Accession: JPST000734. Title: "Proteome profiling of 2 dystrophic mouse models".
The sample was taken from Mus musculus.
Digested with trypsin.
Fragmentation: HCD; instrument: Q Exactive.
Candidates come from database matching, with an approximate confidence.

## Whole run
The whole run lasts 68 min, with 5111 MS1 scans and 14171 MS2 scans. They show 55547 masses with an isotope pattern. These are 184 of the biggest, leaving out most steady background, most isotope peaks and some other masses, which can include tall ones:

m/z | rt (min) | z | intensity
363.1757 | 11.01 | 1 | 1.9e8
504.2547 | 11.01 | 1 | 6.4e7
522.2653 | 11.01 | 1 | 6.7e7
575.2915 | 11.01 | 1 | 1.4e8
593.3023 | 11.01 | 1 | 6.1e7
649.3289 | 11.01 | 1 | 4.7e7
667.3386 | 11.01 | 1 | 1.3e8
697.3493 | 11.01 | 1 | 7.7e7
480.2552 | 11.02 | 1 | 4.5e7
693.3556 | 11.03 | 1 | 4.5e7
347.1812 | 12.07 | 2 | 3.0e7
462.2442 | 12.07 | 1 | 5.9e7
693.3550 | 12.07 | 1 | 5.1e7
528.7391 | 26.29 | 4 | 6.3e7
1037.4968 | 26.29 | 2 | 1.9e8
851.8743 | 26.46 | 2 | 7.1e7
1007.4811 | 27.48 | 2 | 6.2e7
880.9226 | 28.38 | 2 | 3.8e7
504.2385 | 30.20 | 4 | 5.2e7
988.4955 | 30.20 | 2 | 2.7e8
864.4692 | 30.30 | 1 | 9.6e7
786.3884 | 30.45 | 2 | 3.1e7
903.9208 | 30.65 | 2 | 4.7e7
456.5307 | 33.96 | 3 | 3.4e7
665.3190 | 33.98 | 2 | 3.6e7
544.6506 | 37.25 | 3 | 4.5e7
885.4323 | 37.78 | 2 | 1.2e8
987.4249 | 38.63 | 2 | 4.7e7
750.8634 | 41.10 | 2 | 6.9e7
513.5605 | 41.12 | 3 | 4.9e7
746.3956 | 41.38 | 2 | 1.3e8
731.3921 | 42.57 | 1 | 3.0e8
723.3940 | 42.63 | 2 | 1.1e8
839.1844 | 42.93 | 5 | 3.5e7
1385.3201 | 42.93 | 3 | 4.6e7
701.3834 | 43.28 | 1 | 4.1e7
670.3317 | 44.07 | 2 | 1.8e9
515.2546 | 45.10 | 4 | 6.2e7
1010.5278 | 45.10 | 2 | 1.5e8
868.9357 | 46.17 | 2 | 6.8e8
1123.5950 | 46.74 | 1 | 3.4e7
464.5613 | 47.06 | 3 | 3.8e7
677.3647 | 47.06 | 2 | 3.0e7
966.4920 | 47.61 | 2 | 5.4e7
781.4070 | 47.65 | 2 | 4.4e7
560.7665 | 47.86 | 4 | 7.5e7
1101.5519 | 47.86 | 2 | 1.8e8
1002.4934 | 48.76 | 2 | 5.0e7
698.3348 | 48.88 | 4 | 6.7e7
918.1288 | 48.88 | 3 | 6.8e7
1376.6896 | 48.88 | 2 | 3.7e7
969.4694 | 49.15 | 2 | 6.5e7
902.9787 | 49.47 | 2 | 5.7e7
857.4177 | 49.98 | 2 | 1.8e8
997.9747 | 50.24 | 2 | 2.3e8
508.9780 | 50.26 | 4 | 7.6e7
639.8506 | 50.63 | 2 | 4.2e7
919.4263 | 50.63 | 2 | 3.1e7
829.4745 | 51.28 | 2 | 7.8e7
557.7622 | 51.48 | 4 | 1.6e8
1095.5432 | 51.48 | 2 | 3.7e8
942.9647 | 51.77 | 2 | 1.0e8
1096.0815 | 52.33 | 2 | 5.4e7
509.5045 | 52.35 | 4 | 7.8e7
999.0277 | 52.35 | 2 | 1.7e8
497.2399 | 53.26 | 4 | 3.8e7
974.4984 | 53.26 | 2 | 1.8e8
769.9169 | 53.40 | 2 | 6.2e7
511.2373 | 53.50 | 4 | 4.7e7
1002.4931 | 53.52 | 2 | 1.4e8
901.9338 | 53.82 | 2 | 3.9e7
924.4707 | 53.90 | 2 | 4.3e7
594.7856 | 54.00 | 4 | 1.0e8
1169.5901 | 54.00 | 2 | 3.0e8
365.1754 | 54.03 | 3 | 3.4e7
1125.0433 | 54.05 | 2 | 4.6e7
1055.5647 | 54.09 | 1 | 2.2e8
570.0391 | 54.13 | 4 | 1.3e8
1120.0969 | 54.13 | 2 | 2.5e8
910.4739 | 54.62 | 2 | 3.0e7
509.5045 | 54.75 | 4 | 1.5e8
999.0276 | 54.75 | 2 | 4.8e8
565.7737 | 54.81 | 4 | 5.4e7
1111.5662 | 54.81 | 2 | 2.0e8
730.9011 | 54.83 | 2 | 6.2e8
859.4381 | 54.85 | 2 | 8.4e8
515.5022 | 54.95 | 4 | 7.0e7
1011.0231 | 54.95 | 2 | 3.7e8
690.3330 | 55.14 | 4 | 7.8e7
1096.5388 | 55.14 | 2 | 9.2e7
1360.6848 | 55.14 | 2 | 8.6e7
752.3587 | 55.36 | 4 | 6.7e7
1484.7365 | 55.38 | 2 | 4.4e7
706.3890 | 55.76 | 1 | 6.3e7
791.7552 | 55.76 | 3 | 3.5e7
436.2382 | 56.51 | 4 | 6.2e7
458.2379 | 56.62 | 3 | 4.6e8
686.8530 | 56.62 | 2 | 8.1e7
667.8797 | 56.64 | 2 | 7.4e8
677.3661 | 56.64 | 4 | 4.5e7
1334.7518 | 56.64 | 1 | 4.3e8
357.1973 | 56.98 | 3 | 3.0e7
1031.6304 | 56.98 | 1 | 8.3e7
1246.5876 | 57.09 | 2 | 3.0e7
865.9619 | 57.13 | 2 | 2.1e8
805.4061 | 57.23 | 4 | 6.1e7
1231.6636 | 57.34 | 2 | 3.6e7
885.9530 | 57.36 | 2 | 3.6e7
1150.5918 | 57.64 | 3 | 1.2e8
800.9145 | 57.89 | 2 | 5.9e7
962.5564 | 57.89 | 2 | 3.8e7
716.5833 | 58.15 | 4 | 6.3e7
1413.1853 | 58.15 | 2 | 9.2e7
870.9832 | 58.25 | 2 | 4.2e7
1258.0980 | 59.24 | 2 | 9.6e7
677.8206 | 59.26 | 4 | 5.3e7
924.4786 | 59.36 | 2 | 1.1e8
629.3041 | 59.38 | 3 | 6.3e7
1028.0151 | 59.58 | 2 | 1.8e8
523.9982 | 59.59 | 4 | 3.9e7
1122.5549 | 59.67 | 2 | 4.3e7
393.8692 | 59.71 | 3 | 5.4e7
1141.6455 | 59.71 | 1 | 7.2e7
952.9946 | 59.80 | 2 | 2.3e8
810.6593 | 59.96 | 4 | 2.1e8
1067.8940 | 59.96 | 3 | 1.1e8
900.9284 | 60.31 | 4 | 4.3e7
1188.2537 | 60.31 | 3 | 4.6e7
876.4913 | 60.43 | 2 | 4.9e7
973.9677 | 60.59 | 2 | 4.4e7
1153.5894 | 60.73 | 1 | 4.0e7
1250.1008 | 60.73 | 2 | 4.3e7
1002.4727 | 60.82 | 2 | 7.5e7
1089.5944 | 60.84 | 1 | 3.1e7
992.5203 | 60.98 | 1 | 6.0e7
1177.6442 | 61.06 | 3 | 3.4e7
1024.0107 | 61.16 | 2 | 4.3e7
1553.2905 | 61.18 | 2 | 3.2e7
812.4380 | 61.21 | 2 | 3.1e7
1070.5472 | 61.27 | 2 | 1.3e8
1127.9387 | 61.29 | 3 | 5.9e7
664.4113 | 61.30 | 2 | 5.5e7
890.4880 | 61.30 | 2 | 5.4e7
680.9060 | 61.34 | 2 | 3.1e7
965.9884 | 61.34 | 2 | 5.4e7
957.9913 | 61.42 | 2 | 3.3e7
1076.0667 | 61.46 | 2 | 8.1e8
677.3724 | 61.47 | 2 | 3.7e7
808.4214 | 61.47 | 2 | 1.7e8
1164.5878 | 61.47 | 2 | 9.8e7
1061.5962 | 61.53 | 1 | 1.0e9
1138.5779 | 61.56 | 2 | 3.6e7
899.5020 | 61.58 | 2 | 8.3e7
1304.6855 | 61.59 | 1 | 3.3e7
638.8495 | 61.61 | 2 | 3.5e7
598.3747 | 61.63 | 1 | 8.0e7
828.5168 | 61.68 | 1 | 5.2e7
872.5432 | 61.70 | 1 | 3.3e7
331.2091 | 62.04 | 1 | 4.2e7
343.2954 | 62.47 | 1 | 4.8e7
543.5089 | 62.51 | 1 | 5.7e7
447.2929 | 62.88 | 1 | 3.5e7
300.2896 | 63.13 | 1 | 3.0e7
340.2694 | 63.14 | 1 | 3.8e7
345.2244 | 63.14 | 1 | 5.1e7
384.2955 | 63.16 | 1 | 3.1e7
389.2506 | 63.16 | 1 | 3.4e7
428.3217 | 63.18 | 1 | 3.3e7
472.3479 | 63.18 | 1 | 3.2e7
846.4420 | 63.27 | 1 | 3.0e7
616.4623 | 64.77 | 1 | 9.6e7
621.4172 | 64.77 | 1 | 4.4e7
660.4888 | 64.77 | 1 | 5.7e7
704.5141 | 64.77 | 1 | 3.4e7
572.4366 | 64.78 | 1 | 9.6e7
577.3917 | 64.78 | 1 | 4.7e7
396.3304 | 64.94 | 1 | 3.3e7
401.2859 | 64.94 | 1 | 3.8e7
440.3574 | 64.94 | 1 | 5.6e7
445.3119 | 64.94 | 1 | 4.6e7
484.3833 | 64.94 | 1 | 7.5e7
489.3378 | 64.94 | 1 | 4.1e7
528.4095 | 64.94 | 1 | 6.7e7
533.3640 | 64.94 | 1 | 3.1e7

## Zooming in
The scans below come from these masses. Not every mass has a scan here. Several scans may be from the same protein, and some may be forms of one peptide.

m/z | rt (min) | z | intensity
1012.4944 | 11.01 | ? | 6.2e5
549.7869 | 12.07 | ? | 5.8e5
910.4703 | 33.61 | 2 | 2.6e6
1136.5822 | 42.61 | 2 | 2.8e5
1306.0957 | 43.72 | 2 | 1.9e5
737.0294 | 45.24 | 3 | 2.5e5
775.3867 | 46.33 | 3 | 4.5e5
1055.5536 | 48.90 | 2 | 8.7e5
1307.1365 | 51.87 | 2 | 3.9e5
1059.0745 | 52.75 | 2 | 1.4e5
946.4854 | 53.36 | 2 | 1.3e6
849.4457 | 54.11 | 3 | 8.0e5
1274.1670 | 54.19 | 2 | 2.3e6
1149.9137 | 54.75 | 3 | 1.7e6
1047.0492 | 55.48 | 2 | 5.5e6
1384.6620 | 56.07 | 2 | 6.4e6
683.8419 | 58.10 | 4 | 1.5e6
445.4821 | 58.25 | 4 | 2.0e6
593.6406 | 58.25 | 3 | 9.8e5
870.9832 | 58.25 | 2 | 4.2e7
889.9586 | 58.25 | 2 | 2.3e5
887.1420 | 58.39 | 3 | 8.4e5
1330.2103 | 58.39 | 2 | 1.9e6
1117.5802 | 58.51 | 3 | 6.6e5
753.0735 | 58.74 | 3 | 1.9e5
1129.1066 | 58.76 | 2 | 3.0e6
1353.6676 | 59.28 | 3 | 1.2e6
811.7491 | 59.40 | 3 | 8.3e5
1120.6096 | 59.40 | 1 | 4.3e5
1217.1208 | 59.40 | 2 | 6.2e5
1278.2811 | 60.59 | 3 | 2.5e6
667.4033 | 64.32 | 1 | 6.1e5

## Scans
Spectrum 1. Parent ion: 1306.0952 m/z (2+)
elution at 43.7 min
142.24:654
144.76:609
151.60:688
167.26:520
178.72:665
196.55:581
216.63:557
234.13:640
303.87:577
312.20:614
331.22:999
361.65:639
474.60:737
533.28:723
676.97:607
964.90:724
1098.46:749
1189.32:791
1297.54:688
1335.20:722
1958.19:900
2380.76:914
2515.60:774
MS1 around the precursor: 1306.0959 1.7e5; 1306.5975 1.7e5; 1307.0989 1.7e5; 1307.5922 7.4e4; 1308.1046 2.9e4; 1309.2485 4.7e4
First choice: no confident match

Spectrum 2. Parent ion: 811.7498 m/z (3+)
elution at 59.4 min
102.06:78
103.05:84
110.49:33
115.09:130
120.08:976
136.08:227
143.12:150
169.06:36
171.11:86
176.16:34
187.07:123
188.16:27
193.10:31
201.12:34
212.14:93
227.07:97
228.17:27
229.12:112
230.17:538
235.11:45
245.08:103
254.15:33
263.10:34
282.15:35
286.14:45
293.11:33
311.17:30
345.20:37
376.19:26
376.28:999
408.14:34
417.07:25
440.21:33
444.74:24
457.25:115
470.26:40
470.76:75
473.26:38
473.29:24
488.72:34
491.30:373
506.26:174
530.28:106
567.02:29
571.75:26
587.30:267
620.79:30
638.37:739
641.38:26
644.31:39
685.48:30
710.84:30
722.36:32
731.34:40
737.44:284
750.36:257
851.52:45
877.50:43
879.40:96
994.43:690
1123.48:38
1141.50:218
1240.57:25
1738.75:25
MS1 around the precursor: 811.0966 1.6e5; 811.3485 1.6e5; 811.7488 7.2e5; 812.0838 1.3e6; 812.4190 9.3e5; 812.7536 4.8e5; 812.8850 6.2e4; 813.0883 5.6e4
First choice: [+229.1629]-DQGGYEDFVEGLRVFDK[+229.1629] with an M+1 precursor
Confidence: 90%
Source protein: Myosin light chain 1/3, skeletal muscle isoform (Myl1, P05977)
Annotated peaks: 376.28 [y1+] | 491.30 [y2+] | 638.37 [y3+] | 737.44 [y4+] | 345.20 [b1+] | 473.26 [b2+] | 530.28 [b3+] | 587.30 [b4+] | 750.36 [b5+] | 879.40 [b6+] | 994.43 [b7+] | 1141.50 [b8+] | 1240.57 [b9+] | 473.29 [y2-H2O+] | 1123.48 [b8-H2O+] | 722.36 [a5+] | 143.12 [int(GL-CO)] | 169.06 [int(EG-H2O)] | 171.11 [int(GL)] | 187.07 [int(EG)] | 201.12 [int(VE-CO)] | 227.07 [int(ED-H2O)] | 229.12 [int(VE)] | 235.11 [int(DF-CO)] | 245.08 [int(ED)] | 263.10 [int(DF)] | 286.14 [int(VEG)] | 293.11 [int(YE)] | 376.19 [int(FVE)] | 408.14 [int(YED)] | 102.06 [E immonium] | 120.08 [F immonium] | 136.08 [Y immonium] | 230.17 [cleaved tag]

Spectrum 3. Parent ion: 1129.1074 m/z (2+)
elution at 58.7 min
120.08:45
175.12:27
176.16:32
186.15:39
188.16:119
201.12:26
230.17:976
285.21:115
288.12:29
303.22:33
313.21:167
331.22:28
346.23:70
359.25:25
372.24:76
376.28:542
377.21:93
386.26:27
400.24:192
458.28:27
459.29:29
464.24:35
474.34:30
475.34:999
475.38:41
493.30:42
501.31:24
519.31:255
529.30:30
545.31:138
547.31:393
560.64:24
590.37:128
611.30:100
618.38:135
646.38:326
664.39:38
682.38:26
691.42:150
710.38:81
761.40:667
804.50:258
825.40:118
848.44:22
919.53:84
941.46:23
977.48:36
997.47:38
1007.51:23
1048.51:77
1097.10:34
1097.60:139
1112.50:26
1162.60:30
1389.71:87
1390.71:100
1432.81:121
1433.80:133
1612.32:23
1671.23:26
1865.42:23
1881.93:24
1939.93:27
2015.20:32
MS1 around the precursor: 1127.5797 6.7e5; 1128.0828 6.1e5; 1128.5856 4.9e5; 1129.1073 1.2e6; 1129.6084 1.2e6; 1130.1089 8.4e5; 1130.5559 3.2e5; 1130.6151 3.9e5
First choice: [+229.1629]-M[+15.9949]SFVN[+0.9840]SEAILDITDVK[+229.1629]
Confidence: 99%
Source protein: Titin (Ttn, A2ASS6)
Annotated peaks: 376.28 [y1+] | 475.34 [y2+] | 590.37 [y3+] | 691.42 [y4+] | 804.50 [y5+] | 919.53 [y6+] | 1432.81 [y11+] | 377.21 [b1+] | 464.24 [b2+] | 611.30 [b3+] | 710.38 [b4+] | 825.40 [b5+] | 1112.50 [b8+] | 1881.93 [b15+] | 359.25 [y1-NH3+] | 664.39 [y10-H2O++] | 400.24 [b2-CH4SO+] | 547.31 [b3-CH4SO+] | 646.38 [b4-CH4SO+] | 761.40 [b5-CH4SO+] | 848.44 [b6-CH4SO+] | 977.48 [b7-CH4SO+] | 1048.51 [b8-CH4SO+] | 1389.71 [b11-CH4SO+] | 682.38 [a4+] | 1097.10 [precursor-CH4SO++] | 288.12 [int(SEA)] | 120.08 [F immonium] | 230.17 [cleaved tag] | 1390.71 [b11-CH4SO+ iso1] | 1433.80 [y11+ iso1]

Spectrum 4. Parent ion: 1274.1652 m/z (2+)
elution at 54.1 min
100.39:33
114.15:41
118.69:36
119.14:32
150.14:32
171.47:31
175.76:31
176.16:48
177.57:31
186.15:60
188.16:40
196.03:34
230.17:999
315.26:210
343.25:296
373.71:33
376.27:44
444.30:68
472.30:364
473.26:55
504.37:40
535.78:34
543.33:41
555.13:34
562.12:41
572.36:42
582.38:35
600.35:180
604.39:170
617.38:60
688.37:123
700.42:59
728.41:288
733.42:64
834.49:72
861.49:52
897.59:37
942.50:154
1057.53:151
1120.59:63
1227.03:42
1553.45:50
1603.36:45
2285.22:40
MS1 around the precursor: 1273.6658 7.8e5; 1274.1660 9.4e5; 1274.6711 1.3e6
First choice: [+229.1629]-LEQQVDDLEGSLEQEK[+100.0160]K[+229.1629] with an M+1 precursor
Confidence: 90%
Source protein: Myosin-1 (Myh1, Q5SX40) (or a close relative)
Annotated peaks: 376.27 [y1+] | 604.39 [y2+] | 861.49 [y4+] | 343.25 [b1+] | 472.30 [b2+] | 600.35 [b3+] | 728.41 [b4+] | 942.50 [b6+] | 1057.53 [b7+] | 315.26 [a1+] | 444.30 [a2+] | 572.36 [a3+] | 700.42 [a4+] | 230.17 [cleaved tag]

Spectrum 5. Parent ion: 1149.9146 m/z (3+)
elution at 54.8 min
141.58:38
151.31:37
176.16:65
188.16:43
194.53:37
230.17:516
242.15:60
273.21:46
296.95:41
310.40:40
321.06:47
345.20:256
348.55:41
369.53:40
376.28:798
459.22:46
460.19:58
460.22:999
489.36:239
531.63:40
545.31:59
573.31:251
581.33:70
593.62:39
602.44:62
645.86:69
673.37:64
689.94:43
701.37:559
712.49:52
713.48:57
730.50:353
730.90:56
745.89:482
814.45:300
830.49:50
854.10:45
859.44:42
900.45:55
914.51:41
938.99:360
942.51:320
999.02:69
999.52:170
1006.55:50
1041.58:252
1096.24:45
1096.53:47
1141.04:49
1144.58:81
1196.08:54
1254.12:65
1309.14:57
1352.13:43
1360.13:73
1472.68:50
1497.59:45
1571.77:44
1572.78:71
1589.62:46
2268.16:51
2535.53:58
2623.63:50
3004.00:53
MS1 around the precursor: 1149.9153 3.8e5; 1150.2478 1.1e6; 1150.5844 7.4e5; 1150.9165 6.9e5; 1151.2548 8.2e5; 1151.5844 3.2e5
First choice: [+229.1629]-N[+0.9840]DLQLQVQSEADSLADAEERC[+57.0215]DQLIK[+229.1629]
Confidence: 99%
Source protein: Myosin-1 (Myh1, Q5SX40)
Annotated peaks: 376.28 [y1+] | 489.36 [y2+] | 602.44 [y3+] | 730.50 [y4+] | 581.33 [y7++] | 645.86 [y8++] | 745.89 [y10++] | 938.99 [y14++] | 1096.53 [y17++] | 345.20 [b1+] | 460.22 [b2+] | 573.31 [b3+] | 701.37 [b4+] | 814.45 [b5+] | 942.51 [b6+] | 1041.58 [b7+] | 1571.77 [b12+] | 712.49 [y4-H2O+] | 713.48 [y4-NH3+] | 1309.14 [y21-NH3++] | 545.31 [a3+] | 673.37 [a4+] | 914.51 [a6+] | 242.15 [int(LQ)] | 230.17 [cleaved tag] | 1572.78 [b12+ iso1]

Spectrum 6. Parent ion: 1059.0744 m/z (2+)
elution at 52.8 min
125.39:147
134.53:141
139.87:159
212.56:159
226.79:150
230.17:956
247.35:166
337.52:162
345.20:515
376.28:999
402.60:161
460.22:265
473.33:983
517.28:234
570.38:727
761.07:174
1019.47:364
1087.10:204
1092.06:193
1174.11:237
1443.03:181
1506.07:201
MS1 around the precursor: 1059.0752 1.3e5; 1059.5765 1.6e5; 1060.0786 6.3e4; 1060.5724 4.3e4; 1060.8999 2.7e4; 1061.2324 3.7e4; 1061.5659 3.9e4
First choice: [+229.1629]-DDTTELDSLGLASPPK[+229.1629]
Confidence: 90%
Source protein: Predicted gene, 56451 (Gm56451, A0A338P6I9)
Annotated peaks: 376.28 [y1+] | 473.33 [y2+] | 570.38 [y3+] | 345.20 [b1+] | 460.22 [b2+] | 1019.47 [b7+] | 230.17 [cleaved tag]

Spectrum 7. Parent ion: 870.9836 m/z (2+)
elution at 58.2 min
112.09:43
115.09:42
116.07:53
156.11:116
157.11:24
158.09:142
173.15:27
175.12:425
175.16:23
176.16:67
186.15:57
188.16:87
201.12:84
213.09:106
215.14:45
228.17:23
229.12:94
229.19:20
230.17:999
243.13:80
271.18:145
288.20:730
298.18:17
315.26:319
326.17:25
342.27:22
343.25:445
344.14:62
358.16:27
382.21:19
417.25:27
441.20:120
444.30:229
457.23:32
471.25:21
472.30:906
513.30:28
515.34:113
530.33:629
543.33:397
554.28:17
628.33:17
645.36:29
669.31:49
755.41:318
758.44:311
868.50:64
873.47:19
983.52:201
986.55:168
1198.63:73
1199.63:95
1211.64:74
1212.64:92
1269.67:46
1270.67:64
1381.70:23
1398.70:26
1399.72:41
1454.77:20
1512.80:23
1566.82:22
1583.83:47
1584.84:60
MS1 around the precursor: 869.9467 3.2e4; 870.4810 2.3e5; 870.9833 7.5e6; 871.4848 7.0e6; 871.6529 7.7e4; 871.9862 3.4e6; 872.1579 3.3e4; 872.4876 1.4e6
First choice: [+229.1629]-LEAPDIDLDLELR
Confidence: 99%
Source protein: Titin (Ttn, A2ASS6)
Annotated peaks: 175.12 [y1+] | 288.20 [y2+] | 417.25 [y3+] | 530.33 [y4+] | 645.36 [y5+] | 758.44 [y6+] | 873.47 [y7+] | 986.55 [y8+] | 1198.63 [y10+] | 1269.67 [y11+] | 1398.70 [y12+] | 343.25 [b1+] | 472.30 [b2+] | 543.33 [b3+] | 755.41 [b5+] | 868.50 [b6+] | 983.52 [b7+] | 1211.64 [b9+] | 157.11 [y1-H2O+] | 158.09 [y1-NH3+] | 271.18 [y2-NH3+] | 513.30 [y4-NH3+] | 628.33 [y5-NH3+] | 315.26 [a1+] | 444.30 [a2+] | 515.34 [a3+] | 201.12 [int(DI-CO)] | 213.09 [int(PD)] | 215.14 [int(LE-CO)] | 229.12 [int(DI)] | 243.13 [int(LE)] | 326.17 [int(PDI)] | 344.14 [int(DID)] | 358.16 [int(DLE)] | 441.20 [int(PDID)] | 457.23 [int(DIDL)] | 471.25 [int(LDLE)] | 554.28 [int(PDIDL)] | 669.31 [int(PDIDLD)] | 112.09 [R-NH3 immonium] | 230.17 [cleaved tag] | 1199.63 [y10+ iso1] | 1212.64 [b9+ iso1] | 1270.67 [y11+ iso1] | 1399.72 [y12+ iso1]

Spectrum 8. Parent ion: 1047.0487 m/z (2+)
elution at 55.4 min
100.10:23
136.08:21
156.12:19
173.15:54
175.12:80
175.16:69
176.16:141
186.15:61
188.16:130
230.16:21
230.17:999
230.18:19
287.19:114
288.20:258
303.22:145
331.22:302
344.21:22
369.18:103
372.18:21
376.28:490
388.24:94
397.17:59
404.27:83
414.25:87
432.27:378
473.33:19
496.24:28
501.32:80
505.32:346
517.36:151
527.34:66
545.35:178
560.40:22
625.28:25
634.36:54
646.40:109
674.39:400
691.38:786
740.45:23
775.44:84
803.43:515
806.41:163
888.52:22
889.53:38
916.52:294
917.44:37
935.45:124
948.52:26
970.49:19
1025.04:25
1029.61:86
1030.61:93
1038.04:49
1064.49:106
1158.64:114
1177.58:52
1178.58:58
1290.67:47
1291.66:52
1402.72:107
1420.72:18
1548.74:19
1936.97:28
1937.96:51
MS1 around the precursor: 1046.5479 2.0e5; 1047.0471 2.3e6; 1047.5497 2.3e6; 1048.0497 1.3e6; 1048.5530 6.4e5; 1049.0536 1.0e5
First choice: [+229.1629]-TTLEELLEEDGEEK[+229.1629]
Confidence: 99%
Source protein: Titin (Ttn, A2ASS6)
Annotated peaks: 376.28 [y1+] | 505.32 [y2+] | 634.36 [y3+] | 691.38 [y4+] | 806.41 [y5+] | 935.45 [y6+] | 1064.49 [y7+] | 1177.58 [y8+] | 1290.67 [y9+] | 1548.74 [y11+] | 331.22 [b1+] | 432.27 [b2+] | 545.35 [b3+] | 674.39 [b4+] | 803.43 [b5+] | 916.52 [b6+] | 1029.61 [b7+] | 1158.64 [b8+] | 1402.72 [b10+] | 917.44 [y6-H2O+] | 414.25 [b2-H2O+] | 527.34 [b3-H2O+] | 303.22 [a1+] | 404.27 [a2+] | 517.36 [a3+] | 646.40 [a4+] | 775.44 [a5+] | 888.52 [a6+] | 1038.04 [precursor-H2O++] | 372.18 [int(LEE)] | 230.17 [cleaved tag] | 1030.61 [b7+ iso1] | 1178.58 [y8+ iso1] | 1291.66 [y9+ iso1]

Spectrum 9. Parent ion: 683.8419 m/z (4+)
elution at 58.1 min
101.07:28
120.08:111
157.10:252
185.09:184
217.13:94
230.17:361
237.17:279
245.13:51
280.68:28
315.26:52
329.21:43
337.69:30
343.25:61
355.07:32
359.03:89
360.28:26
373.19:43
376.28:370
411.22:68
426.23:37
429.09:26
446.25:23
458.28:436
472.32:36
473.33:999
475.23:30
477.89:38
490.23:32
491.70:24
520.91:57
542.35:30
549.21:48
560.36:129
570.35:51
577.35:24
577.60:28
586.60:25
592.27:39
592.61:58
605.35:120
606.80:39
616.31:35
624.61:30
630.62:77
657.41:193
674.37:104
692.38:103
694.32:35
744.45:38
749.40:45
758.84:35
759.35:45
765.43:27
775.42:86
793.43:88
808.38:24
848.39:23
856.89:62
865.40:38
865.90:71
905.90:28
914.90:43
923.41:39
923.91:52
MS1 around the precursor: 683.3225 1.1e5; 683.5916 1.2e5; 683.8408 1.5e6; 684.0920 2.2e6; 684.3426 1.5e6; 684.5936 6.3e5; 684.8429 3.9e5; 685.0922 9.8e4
First choice: [+229.1629]-IDFSTPFQVEEVDDVSPSPK[+229.1629] + a calcium ion in place of two protons (+37.947 Da) (site open)
Confidence: 90%
Source protein: Synemin (Synm, Q70IV5)
Annotated peaks: 376.28 [y1+] | 473.33 [y2+] | 237.17 [y2++] | 560.36 [y3+] | 280.68 [y3++] | 657.41 [y4+] | 329.21 [y4++] | 744.45 [y5+] | 343.25 [b1+] | 458.28 [b2+] | 605.35 [b3+] | 692.38 [b4+] | 793.43 [b5+] | 542.35 [y3-H2O+] | 674.37 [b4-H2O+] | 775.42 [b5-H2O+] | 315.26 [a1+] | 577.35 [a3+] | 765.43 [a5+] | 157.10 [int(SP-CO)] | 185.09 [int(SP)] | 217.13 [int(PF-CO)] | 245.13 [int(PF)] | 373.19 [int(PFQ)] | 101.07 [Q immonium] | 120.08 [F immonium] | 230.17 [cleaved tag]

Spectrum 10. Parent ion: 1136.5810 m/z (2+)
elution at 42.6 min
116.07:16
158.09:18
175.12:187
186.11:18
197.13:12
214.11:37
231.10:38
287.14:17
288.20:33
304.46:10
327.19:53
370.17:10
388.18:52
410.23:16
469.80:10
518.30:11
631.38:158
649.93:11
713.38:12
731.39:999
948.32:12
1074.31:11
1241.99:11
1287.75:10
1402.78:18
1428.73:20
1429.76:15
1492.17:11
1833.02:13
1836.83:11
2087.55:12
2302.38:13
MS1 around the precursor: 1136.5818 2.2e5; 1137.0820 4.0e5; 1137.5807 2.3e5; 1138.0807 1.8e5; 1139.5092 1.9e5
First choice: [+229.1629]-RC[+57.0215]C[+57.0215]YRASSVATEQSVLR
Confidence: 45%
Source protein: Aminoadipate-semialdehyde synthase (Aass, F6VMP2), if the peptide is right
Annotated peaks: 175.12 [y1+] | 288.20 [y2+] | 731.39 [y6+] | 158.09 [y1-NH3+] | 231.10 [int(TE)]

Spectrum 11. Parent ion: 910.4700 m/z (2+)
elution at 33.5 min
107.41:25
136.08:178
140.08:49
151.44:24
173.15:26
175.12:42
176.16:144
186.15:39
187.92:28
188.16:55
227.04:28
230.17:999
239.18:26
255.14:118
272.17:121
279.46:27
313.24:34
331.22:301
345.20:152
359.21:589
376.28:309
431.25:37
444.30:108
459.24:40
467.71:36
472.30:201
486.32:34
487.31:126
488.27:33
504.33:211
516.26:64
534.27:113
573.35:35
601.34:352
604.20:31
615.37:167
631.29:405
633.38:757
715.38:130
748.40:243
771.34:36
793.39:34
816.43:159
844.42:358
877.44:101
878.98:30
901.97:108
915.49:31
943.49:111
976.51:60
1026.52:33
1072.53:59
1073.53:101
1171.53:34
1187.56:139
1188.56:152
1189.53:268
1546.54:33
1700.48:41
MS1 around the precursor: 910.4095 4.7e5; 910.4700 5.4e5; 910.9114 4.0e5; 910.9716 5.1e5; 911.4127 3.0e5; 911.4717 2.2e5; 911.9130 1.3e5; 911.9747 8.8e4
First choice: [+229.1629]-ELENEVEN[+0.9840]EQK[+229.1629]
Confidence: 99%
Source protein: Myosin-4 (Myh4, Q5SX39)
Annotated peaks: 376.28 [y1+] | 504.33 [y2+] | 633.38 [y3+] | 748.40 [y4+] | 877.44 [y5+] | 976.51 [y6+] | 359.21 [b1+] | 472.30 [b2+] | 601.34 [b3+] | 715.38 [b4+] | 844.42 [b5+] | 943.49 [b6+] | 1072.53 [b7+] | 1187.56 [b8+] | 486.32 [y2-H2O+] | 487.31 [y2-NH3+] | 615.37 [y3-H2O+] | 331.22 [a1+] | 444.30 [a2+] | 573.35 [a3+] | 816.43 [a5+] | 915.49 [a6+] | 230.17 [cleaved tag] | 1188.56 [b8+ iso1]

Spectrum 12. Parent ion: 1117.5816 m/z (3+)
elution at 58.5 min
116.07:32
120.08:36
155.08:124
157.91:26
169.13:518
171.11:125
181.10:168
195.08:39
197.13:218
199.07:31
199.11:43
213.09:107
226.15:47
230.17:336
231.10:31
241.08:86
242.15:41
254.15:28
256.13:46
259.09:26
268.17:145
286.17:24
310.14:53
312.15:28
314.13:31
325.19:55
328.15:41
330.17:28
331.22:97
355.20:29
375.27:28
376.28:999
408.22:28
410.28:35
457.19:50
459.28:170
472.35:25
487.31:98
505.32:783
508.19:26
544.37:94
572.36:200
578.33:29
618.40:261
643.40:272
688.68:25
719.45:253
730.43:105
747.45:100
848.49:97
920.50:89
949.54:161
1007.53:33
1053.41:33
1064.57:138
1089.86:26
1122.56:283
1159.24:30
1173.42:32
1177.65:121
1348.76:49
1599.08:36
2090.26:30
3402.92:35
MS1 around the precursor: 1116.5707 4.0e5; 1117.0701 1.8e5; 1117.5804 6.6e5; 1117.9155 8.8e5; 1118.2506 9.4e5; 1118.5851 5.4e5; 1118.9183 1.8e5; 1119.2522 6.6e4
First choice: [+229.1629]-TQLASW[+3.9949]SDPTEETGPVAGILDTETLEK[+229.1629]
Confidence: 90%
Source protein: Plectin (Plec, Q9QXS1)
Annotated peaks: 376.28 [y1+] | 505.32 [y2+] | 618.40 [y3+] | 719.45 [y4+] | 848.49 [y5+] | 949.54 [y6+] | 1064.57 [y7+] | 1177.65 [y8+] | 331.22 [b1+] | 459.28 [b2+] | 572.36 [b3+] | 643.40 [b4+] | 730.43 [b5+] | 920.50 [b6+] | 1007.53 [b7+] | 1122.56 [b8+] | 487.31 [y2-H2O+] | 544.37 [a3+] | 155.08 [int(GP)] | 169.13 [int(PV-CO)] | 171.11 [int(VA)] | 181.10 [int(PT-H2O)] | 197.13 [int(PV)] | 199.11 [int(PT)] | 213.09 [int(DP)] | 231.10 [int(TE)] | 241.08 [int(EE-H2O)] | 242.15 [int(QL)] | 254.15 [int(GPV)] | 256.13 [int(TGP)] | 259.09 [int(EE)] | 268.17 [int(PVA)] | 310.14 [int(PTE-H2O)] | 312.15 [int(LDT-H2O)] | 314.13 [int(DPT)] | 325.19 [int(GPVA)] | 328.15 [int(PTE)] | 330.17 [int(LDT)] | 355.20 [int(TGPV)] | 457.19 [int(PTEE)] | 230.17 [cleaved tag]

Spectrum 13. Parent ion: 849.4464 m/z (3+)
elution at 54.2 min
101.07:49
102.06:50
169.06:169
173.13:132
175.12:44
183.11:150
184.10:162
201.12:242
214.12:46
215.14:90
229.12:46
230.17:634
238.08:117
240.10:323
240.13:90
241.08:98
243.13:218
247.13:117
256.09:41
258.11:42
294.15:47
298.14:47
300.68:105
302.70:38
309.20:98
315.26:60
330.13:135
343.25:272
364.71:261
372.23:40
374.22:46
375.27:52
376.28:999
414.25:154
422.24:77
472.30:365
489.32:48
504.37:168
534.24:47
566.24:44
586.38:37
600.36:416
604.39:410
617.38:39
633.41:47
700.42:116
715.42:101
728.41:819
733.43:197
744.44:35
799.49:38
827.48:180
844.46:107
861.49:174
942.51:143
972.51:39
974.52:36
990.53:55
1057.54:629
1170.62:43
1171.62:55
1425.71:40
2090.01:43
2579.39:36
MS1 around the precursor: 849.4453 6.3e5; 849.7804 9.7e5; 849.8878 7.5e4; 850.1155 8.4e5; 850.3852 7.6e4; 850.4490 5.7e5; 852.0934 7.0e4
First choice: [+229.1629]-LEQQVDDLEGSLEQEK[+100.0160]K[+229.1629]
Confidence: 90%
Source protein: Myosin-1 (Myh1, Q5SX40) (or a close relative)
Annotated peaks: 376.28 [y1+] | 604.39 [y2+] | 302.70 [y2++] | 733.43 [y3+] | 861.49 [y4+] | 990.53 [y5+] | 343.25 [b1+] | 472.30 [b2+] | 600.36 [b3+] | 728.41 [b4+] | 827.48 [b5+] | 942.51 [b6+] | 1057.54 [b7+] | 1170.62 [b8+] | 586.38 [y2-H2O+] | 715.42 [y3-H2O+] | 844.46 [y4-NH3+] | 422.24 [y4-H2O++] | 972.51 [y5-H2O+] | 1425.71 [b11-H2O+] | 315.26 [a1+] | 700.42 [a4+] | 799.49 [a5+] | 173.13 [int(SL-CO)] | 183.11 [int(SL-H2O)] | 201.12 [int(SL)] | 215.14 [int(LE-CO)] | 229.12 [int(DL)] | 240.10 [int(EQ-H2O)] | 243.13 [int(LE)] | 258.11 [int(EQ)] | 330.13 [int(VDD)] | 101.07 [Q immonium] | 102.06 [E immonium] | 230.17 [cleaved tag] | 1171.62 [b8+ iso1]

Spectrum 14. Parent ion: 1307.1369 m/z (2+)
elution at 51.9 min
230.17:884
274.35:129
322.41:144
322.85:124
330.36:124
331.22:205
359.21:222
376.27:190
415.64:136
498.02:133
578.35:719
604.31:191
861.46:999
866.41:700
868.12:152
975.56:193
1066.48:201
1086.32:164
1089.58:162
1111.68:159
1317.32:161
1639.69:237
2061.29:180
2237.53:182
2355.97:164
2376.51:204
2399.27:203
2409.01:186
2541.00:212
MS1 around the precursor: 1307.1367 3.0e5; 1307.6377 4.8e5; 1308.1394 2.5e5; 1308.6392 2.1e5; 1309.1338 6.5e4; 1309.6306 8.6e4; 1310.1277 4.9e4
First choice: [+229.1629]-ESASFDAEISEEDIPGEW[+15.9949]K[+229.1629]
Confidence: 75%
Source protein: Titin (Ttn, A2ASS6), if the peptide is right
Annotated peaks: 376.27 [y1+] | 578.35 [y2+] | 861.46 [y5+] | 1089.58 [y7+] | 359.21 [b1+] | 604.31 [b4+] | 866.41 [b6+] | 1066.48 [b8+] | 331.22 [a1+] | 230.17 [cleaved tag]

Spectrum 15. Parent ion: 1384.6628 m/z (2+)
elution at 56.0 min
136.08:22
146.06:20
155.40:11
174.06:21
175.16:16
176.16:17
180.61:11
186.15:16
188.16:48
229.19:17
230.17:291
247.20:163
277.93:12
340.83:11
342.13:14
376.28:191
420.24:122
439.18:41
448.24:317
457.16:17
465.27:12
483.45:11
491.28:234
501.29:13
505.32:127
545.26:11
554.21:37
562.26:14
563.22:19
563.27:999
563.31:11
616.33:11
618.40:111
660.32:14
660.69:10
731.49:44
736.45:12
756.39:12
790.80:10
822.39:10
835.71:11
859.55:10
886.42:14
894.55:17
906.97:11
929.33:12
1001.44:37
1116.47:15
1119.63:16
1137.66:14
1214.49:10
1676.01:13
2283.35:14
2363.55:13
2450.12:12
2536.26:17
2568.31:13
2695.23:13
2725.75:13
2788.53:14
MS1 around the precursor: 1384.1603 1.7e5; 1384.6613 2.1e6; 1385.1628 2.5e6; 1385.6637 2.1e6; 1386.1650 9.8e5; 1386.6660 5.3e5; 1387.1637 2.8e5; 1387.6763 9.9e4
First choice: [+229.1629]-W[+31.9898]DPPEDDGGC[+57.0215]EIQNYILEK[+229.1629]
Confidence: 90%
Source protein: Titin (Ttn, A2ASS6)
Annotated peaks: 376.28 [y1+] | 505.32 [y2+] | 618.40 [y3+] | 731.49 [y4+] | 894.55 [y5+] | 448.24 [b1+] | 563.27 [b2+] | 660.32 [b3+] | 886.42 [b5+] | 1001.44 [b6+] | 1116.47 [b7+] | 1119.63 [y7-NH3+] | 545.26 [b2-H2O+] | 420.24 [a1+] | 342.13 [int(PED)] | 439.18 [int(DPPE)] | 457.16 [int(PEDD)] | 554.21 [int(PPEDD)] | 136.08 [Y immonium] | 230.17 [cleaved tag]

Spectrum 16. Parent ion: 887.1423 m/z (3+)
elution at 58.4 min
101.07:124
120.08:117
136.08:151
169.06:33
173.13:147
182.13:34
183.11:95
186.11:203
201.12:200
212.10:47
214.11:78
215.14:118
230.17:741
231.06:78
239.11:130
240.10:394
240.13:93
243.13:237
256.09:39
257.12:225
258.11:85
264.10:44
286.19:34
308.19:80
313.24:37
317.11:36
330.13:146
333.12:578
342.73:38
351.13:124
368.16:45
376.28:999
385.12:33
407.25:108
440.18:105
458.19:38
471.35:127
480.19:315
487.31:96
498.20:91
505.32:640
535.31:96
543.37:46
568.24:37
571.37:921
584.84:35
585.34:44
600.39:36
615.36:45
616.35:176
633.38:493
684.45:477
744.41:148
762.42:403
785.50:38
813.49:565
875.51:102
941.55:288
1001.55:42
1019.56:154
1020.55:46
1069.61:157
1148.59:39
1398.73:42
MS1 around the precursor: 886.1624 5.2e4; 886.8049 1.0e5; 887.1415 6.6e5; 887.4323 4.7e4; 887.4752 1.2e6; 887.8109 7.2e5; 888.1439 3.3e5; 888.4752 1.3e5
First choice: [+229.1629]-IK[+100.0160]LEQQVDDLEGSLEQEK[+229.1629]
Confidence: 90%
Source protein: Myosin-1 (Myh1, Q5SX40) (or a close relative)
Annotated peaks: 376.28 [y1+] | 505.32 [y2+] | 633.38 [y3+] | 762.42 [y4+] | 875.51 [y5+] | 1019.56 [y7+] | 1148.59 [y8+] | 571.37 [b2+] | 286.19 [b2++] | 684.45 [b3+] | 342.73 [b3++] | 813.49 [b4+] | 407.25 [b4++] | 941.55 [b5+] | 1069.61 [b6+] | 535.31 [b6++] | 584.84 [b7++] | 1398.73 [b9+] | 487.31 [y2-H2O+] | 615.36 [y3-H2O+] | 616.35 [y3-NH3+] | 308.19 [y3-H2O++] | 744.41 [y4-H2O+] | 1001.55 [y7-H2O+] | 543.37 [a2+] | 785.50 [a4+] | 173.13 [int(SL-CO)] | 183.11 [int(SL-H2O)] | 201.12 [int(SL)] | 215.14 [int(LE-CO)] | 231.06 [int(DD)] | 240.10 [int(EQ-H2O)] | 243.13 [int(LE)] | 257.12 [int(QQ)] | 258.11 [int(EQ)] | 330.13 [int(VDD)] | 458.19 [int(QVDD)] | 101.07 [Q immonium] | 230.17 [cleaved tag] | 585.34 [b7++ iso1]

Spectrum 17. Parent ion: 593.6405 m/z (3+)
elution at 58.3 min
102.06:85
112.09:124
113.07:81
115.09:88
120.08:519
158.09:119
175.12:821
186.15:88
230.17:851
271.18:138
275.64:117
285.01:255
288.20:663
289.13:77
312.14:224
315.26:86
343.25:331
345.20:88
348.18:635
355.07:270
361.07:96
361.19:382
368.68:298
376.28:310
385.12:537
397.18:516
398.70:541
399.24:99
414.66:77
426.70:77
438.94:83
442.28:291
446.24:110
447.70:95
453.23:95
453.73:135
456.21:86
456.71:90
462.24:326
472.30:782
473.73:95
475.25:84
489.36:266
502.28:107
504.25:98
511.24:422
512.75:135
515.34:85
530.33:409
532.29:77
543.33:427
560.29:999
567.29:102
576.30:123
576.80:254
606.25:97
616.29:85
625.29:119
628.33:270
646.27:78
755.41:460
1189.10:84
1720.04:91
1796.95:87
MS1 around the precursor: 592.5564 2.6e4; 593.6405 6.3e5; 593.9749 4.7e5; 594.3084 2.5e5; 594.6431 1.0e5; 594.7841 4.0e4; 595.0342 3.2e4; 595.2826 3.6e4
Relative to scan 7, this peptide measures about 37.95 Da heavier. Shared peaks include that scan's b1+, b2+, b3+, b5+, y1+, y2+ and y4+.
First choice: [+229.1629]-LEAPDIDLDLELR and a calcium ion in place of two protons (+37.947 Da), position not fixed by the fragments
Confidence: 90%
Source protein: Titin (Ttn, A2ASS6)
Annotated peaks: 175.12 [y1+] | 288.20 [y2+] | 530.33 [y4+] | 398.70 [y6++] | 456.21 [y7++] | 512.75 [y8++] | 343.25 [b1+] | 472.30 [b2+] | 543.33 [b3+] | 755.41 [b5+] | 158.09 [y1-NH3+] | 271.18 [y2-NH3+] | 399.24 [y3-H2O+] | 447.70 [y7-NH3++] | 315.26 [a1+] | 515.34 [a3+] | 102.06 [E immonium] | 112.09 [R-NH3 immonium] | 230.17 [cleaved tag] | 456.71 [y7++ iso1]

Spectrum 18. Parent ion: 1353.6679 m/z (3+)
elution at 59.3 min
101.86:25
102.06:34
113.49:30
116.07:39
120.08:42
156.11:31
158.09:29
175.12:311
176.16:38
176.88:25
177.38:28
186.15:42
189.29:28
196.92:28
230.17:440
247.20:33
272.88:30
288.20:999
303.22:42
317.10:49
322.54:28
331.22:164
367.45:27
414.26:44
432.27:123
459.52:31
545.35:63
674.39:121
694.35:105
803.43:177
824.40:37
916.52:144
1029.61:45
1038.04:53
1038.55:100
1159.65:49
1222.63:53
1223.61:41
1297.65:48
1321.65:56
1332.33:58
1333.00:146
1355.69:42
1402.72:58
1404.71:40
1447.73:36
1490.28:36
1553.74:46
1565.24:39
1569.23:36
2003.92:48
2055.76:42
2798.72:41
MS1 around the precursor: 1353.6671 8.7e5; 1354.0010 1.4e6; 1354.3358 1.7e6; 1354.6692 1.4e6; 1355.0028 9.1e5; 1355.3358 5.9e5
Against scan 8, this peptide measures about 1965.90 Da heavier. Shared peaks include scan 8's b1+, b2+, b3+, b4+, b5+, b6+, b7+ and b10+.
First choice: [+229.1629]-TTLEELLEEDGEEK[+229.1629]M[+15.9949]AVDISESEAIESGFDIR
Confidence: 90%
Source protein: Titin (Ttn, A2ASS6)
Annotated peaks: 175.12 [y1+] | 288.20 [y2+] | 694.35 [y6+] | 331.22 [b1+] | 432.27 [b2+] | 545.35 [b3+] | 674.39 [b4+] | 803.43 [b5+] | 916.52 [b6+] | 1029.61 [b7+] | 1402.72 [b10+] | 1038.04 [b14++] | 158.09 [y1-NH3+] | 414.26 [b2-H2O+] | 1553.74 [b24-NH3++] | 303.22 [a1+] | 1332.33 [precursor-CH4SO+++] | 102.06 [E immonium] | 120.08 [F immonium] | 230.17 [cleaved tag] | 1038.55 [b14++ iso1]

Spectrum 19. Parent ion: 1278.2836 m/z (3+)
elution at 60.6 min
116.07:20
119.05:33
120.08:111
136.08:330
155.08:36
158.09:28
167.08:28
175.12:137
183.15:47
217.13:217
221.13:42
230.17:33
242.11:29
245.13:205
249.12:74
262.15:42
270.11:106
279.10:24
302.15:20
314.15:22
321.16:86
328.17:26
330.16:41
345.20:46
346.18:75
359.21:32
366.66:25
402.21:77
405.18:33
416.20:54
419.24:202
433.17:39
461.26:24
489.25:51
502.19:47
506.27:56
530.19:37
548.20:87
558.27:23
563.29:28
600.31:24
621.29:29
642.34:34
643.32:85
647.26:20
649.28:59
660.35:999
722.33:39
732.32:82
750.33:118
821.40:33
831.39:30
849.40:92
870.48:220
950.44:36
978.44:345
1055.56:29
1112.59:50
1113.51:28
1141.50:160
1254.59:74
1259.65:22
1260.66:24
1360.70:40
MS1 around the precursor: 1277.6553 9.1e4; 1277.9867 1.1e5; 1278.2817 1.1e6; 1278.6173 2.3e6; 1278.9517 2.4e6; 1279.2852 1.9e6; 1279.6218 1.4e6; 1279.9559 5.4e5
First choice: [+229.1629]-DGSC[+57.0215]TVEYIPFTPGDYDVNITFGGQPIPGSPFR
Confidence: 99%
Source protein: Filamin-C (Flnc, Q8VHX6)
Annotated peaks: 175.12 [y1+] | 419.24 [y3+] | 506.27 [y4+] | 563.29 [y5+] | 660.35 [y6+] | 870.48 [y8+] | 1055.56 [y10+] | 1112.59 [y11+] | 1259.65 [y12+] | 1360.70 [y13+] | 345.20 [b1+] | 402.21 [b2+] | 489.25 [b3+] | 649.28 [b4+] | 750.33 [b5+] | 849.40 [b6+] | 978.44 [b7+] | 1141.50 [b8+] | 1254.59 [b9+] | 158.09 [y1-NH3+] | 245.13 [y4-NH3++] | 642.34 [y6-H2O+] | 643.32 [y6-NH3+] | 732.32 [b5-H2O+] | 831.39 [b6-H2O+] | 461.26 [a3+] | 621.29 [a4+] | 722.33 [a5+] | 821.40 [a6+] | 950.44 [a7+] | 1113.51 [a8+] | 155.08 [int(PG)] | 221.13 [int(FT-CO)] | 242.11 [int(PGS)] | 249.12 [int(FT)] | 270.11 [int(PGD)] | 279.10 [int(DY)] | 328.17 [int(PFT-H2O)] | 330.16 [int(TVE)] | 346.18 [int(PFT)] | 433.17 [int(PGDY)] | 548.20 [int(PGDYD)] | 647.26 [int(PGDYDV)] | 120.08 [F immonium] | 136.08 [Y immonium] | 230.17 [cleaved tag] | 1260.66 [y12+ iso1]

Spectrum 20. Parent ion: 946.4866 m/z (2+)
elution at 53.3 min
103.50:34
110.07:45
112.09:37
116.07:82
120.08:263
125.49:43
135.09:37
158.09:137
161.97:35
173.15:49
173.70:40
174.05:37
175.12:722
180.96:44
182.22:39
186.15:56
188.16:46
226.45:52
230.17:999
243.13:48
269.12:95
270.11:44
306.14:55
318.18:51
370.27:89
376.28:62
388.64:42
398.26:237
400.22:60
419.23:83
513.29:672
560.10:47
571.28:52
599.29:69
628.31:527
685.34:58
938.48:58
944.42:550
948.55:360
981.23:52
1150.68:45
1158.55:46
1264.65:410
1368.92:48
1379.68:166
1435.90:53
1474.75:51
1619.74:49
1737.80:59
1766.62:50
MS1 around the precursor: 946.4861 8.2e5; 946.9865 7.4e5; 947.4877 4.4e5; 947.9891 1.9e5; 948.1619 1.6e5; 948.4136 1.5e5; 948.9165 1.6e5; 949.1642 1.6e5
First choice: [+229.1629]-PADDGGSDITGFIIER
Confidence: 90%
Source protein: Titin (Ttn, A2ASS6)
Annotated peaks: 175.12 [y1+] | 948.55 [y8+] | 1264.65 [y12+] | 1379.68 [y13+] | 398.26 [b2+] | 513.29 [b3+] | 628.31 [b4+] | 685.34 [b5+] | 944.42 [b8+] | 1158.55 [b10+] | 158.09 [y1-NH3+] | 400.22 [y3-NH3+] | 370.27 [a2+] | 243.13 [int(IE)] | 306.14 [int(TGF)] | 318.18 [int(GFI)] | 419.23 [int(ITGF)] | 112.09 [R-NH3 immonium] | 120.08 [F immonium] | 230.17 [cleaved tag]

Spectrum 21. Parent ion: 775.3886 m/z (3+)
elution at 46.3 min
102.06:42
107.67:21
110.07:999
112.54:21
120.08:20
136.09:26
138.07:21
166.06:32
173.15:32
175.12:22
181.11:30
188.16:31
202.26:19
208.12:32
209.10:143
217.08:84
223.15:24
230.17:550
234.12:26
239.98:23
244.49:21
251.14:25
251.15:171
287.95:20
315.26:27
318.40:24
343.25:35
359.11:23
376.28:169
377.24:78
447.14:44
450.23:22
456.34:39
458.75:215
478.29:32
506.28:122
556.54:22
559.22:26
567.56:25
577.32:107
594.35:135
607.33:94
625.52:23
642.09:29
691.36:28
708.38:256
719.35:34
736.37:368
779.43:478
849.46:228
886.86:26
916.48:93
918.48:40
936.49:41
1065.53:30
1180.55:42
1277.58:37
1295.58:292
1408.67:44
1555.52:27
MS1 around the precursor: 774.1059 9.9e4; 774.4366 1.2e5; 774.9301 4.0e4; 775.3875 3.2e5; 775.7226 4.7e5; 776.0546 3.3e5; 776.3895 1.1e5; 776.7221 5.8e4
First choice: [+229.1629]-FETEISEDDIHANW[+31.9898]K[+229.1629]
Confidence: 90%
Source protein: Titin (Ttn, A2ASS6)
Annotated peaks: 376.28 [y1+] | 594.35 [y2+] | 708.38 [y3+] | 779.43 [y4+] | 916.48 [y5+] | 458.75 [y5++] | 377.24 [b1+] | 506.28 [b2+] | 607.33 [b3+] | 736.37 [b4+] | 849.46 [b5+] | 936.49 [b6+] | 1065.53 [b7+] | 1180.55 [b8+] | 1295.58 [b9+] | 1408.67 [b10+] | 577.32 [y2-NH3+] | 691.36 [y3-NH3+] | 450.23 [y5-NH3++] | 918.48 [b6-H2O+] | 1277.58 [b9-H2O+] | 478.29 [a2+] | 181.11 [int(HA-CO)] | 209.10 [int(HA)] | 217.08 [int(SE)] | 223.15 [int(IH-CO)] | 251.15 [int(IH)] | 447.14 [int(SEDD)] | 102.06 [E immonium] | 110.07 [H immonium] | 120.08 [F immonium] | 230.17 [cleaved tag]

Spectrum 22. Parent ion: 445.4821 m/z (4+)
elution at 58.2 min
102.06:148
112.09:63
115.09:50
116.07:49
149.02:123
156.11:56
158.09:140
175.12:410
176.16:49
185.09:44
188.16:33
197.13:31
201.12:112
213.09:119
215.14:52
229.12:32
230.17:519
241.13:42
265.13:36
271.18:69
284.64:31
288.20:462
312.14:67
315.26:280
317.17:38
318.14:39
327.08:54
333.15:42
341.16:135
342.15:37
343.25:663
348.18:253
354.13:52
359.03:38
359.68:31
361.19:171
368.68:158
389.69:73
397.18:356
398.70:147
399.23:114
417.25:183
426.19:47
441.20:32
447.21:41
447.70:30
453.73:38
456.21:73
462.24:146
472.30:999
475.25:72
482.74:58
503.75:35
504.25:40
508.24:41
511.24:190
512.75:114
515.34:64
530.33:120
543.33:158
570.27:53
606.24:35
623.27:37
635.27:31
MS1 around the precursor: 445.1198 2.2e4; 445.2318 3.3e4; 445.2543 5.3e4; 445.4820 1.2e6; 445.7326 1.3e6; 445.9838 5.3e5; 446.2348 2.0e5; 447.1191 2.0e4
First choice: no peptide assigned

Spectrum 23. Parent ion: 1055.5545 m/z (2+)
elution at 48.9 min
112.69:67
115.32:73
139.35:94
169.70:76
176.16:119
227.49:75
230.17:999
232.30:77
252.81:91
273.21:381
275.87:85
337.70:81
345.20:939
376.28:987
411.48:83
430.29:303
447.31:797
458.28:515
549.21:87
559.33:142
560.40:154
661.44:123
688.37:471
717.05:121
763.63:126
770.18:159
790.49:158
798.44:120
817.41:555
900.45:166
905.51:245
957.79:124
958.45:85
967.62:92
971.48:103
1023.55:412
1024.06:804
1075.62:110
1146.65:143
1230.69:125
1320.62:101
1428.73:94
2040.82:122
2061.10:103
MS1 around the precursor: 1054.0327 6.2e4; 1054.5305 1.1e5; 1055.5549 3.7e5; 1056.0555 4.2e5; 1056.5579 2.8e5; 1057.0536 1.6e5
First choice: [+229.1629]-N[+0.9840]LTEEM[+15.9949]AGLDETIAK[+229.1629]
Confidence: 99%
Source protein: Myosin-1 (Myh1, Q5SX40) (or a close relative)
Annotated peaks: 376.28 [y1+] | 447.31 [y2+] | 560.40 [y3+] | 661.44 [y4+] | 790.49 [y5+] | 905.51 [y6+] | 1075.62 [y8+] | 1146.65 [y9+] | 345.20 [b1+] | 458.28 [b2+] | 559.33 [b3+] | 688.37 [b4+] | 817.41 [b5+] | 1320.62 [b10+] | 900.45 [b6-CH4SO+] | 971.48 [b7-CH4SO+] | 430.29 [a2+] | 1023.55 [precursor-CH4SO++] | 230.17 [cleaved tag] | 1024.06 [precursor-CH4SO++ iso1]

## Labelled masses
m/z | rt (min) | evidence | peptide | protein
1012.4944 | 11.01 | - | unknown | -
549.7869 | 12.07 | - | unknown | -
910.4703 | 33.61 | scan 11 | [+229.1629]-ELENEVEN[+0.9840]EQK[+229.1629] | Myh4
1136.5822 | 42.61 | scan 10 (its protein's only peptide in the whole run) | [+229.1629]-RC[+57.0215]C[+57.0215]YRASSVATEQSVLR (only a guess) | Aass, if the peptide is right (rests on one peptide)
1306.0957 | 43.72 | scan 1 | unknown | -
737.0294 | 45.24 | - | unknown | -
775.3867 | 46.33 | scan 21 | [+229.1629]-FETEISEDDIHANW[+31.9898]K[+229.1629] | Ttn
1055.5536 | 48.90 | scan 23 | [+229.1629]-N[+0.9840]LTEEM[+15.9949]AGLDETIAK[+229.1629] | Myh1 (or a close relative)
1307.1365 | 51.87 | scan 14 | [+229.1629]-ESASFDAEISEEDIPGEW[+15.9949]K[+229.1629] (uncertain) | Ttn, if the peptide is right
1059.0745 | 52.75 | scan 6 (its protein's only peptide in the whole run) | [+229.1629]-DDTTELDSLGLASPPK[+229.1629] | Predicted gene, 56451 (A0A338P6I9) (rests on one peptide)
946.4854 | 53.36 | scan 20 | [+229.1629]-PADDGGSDITGFIIER | Ttn
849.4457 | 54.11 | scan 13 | [+229.1629]-LEQQVDDLEGSLEQEK[+100.0160]K[+229.1629] | Myh1 (or a close relative)
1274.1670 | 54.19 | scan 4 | [+229.1629]-LEQQVDDLEGSLEQEK[+100.0160]K[+229.1629] with an M+1 precursor | Myh1 (or a close relative)
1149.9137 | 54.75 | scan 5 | [+229.1629]-N[+0.9840]DLQLQVQSEADSLADAEERC[+57.0215]DQLIK[+229.1629] | Myh1
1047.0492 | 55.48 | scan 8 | [+229.1629]-TTLEELLEEDGEEK[+229.1629] | Ttn
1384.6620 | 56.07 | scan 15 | [+229.1629]-W[+31.9898]DPPEDDGGC[+57.0215]EIQNYILEK[+229.1629] | Ttn
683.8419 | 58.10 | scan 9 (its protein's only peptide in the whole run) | [+229.1629]-IDFSTPFQVEEVDDVSPSPK[+229.1629] with a calcium ion in place of two protons (+37.947 Da) (unlocalised) | Synm (rests on one peptide)
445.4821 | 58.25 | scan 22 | unknown | -
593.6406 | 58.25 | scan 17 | [+229.1629]-LEAPDIDLDLELR and a calcium ion in place of two protons (+37.947 Da), position not fixed by the fragments | Ttn
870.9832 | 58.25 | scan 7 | [+229.1629]-LEAPDIDLDLELR | Ttn
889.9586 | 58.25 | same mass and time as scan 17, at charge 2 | [+229.1629]-LEAPDIDLDLELR plus a calcium ion in place of two protons (+37.947 Da), site not determined | Ttn
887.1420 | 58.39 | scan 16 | [+229.1629]-IK[+100.0160]LEQQVDDLEGSLEQEK[+229.1629] | Myh1 (or a close relative)
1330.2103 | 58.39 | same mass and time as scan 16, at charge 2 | [+229.1629]-IK[+100.0160]LEQQVDDLEGSLEQEK[+229.1629] | Myh1 (or a close relative)
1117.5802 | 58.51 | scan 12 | [+229.1629]-TQLASW[+3.9949]SDPTEETGPVAGILDTETLEK[+229.1629] | Plec
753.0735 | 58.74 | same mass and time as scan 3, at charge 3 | [+229.1629]-M[+15.9949]SFVN[+0.9840]SEAILDITDVK[+229.1629] | Ttn
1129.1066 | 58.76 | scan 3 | [+229.1629]-M[+15.9949]SFVN[+0.9840]SEAILDITDVK[+229.1629] | Ttn
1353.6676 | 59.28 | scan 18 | [+229.1629]-TTLEELLEEDGEEK[+229.1629]M[+15.9949]AVDISESEAIESGFDIR | Ttn
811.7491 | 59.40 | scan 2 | [+229.1629]-DQGGYEDFVEGLRVFDK[+229.1629] with an M+1 precursor | Myl1
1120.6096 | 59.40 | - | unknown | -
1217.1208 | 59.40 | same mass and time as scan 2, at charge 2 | [+229.1629]-DQGGYEDFVEGLRVFDK[+229.1629] with an M+1 precursor | Myl1
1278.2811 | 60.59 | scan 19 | [+229.1629]-DGSC[+57.0215]TVEYIPFTPGDYDVNITFGGQPIPGSPFR | Flnc
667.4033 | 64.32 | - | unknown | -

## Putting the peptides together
- Scans 3, 7, 8, 15, 17, 18, 20 and 21: 7 peptides of Titin (Ttn, A2ASS6). These scans cover residues 1267-1298, 4674-4689, 13915-13929, 17009-17024, 20106-20124 and 24726-24738 of its 35213 residues. Scan 14 may belong here too.
- Scans 4, 5, 13, 16 and 23: 4 peptides of Myosin-1 (Myh1, Q5SX40). These scans cover residues 892-917, 984-998 and 1032-1050 of its 1942 residues. 3 of the peptides could also come from a close relative.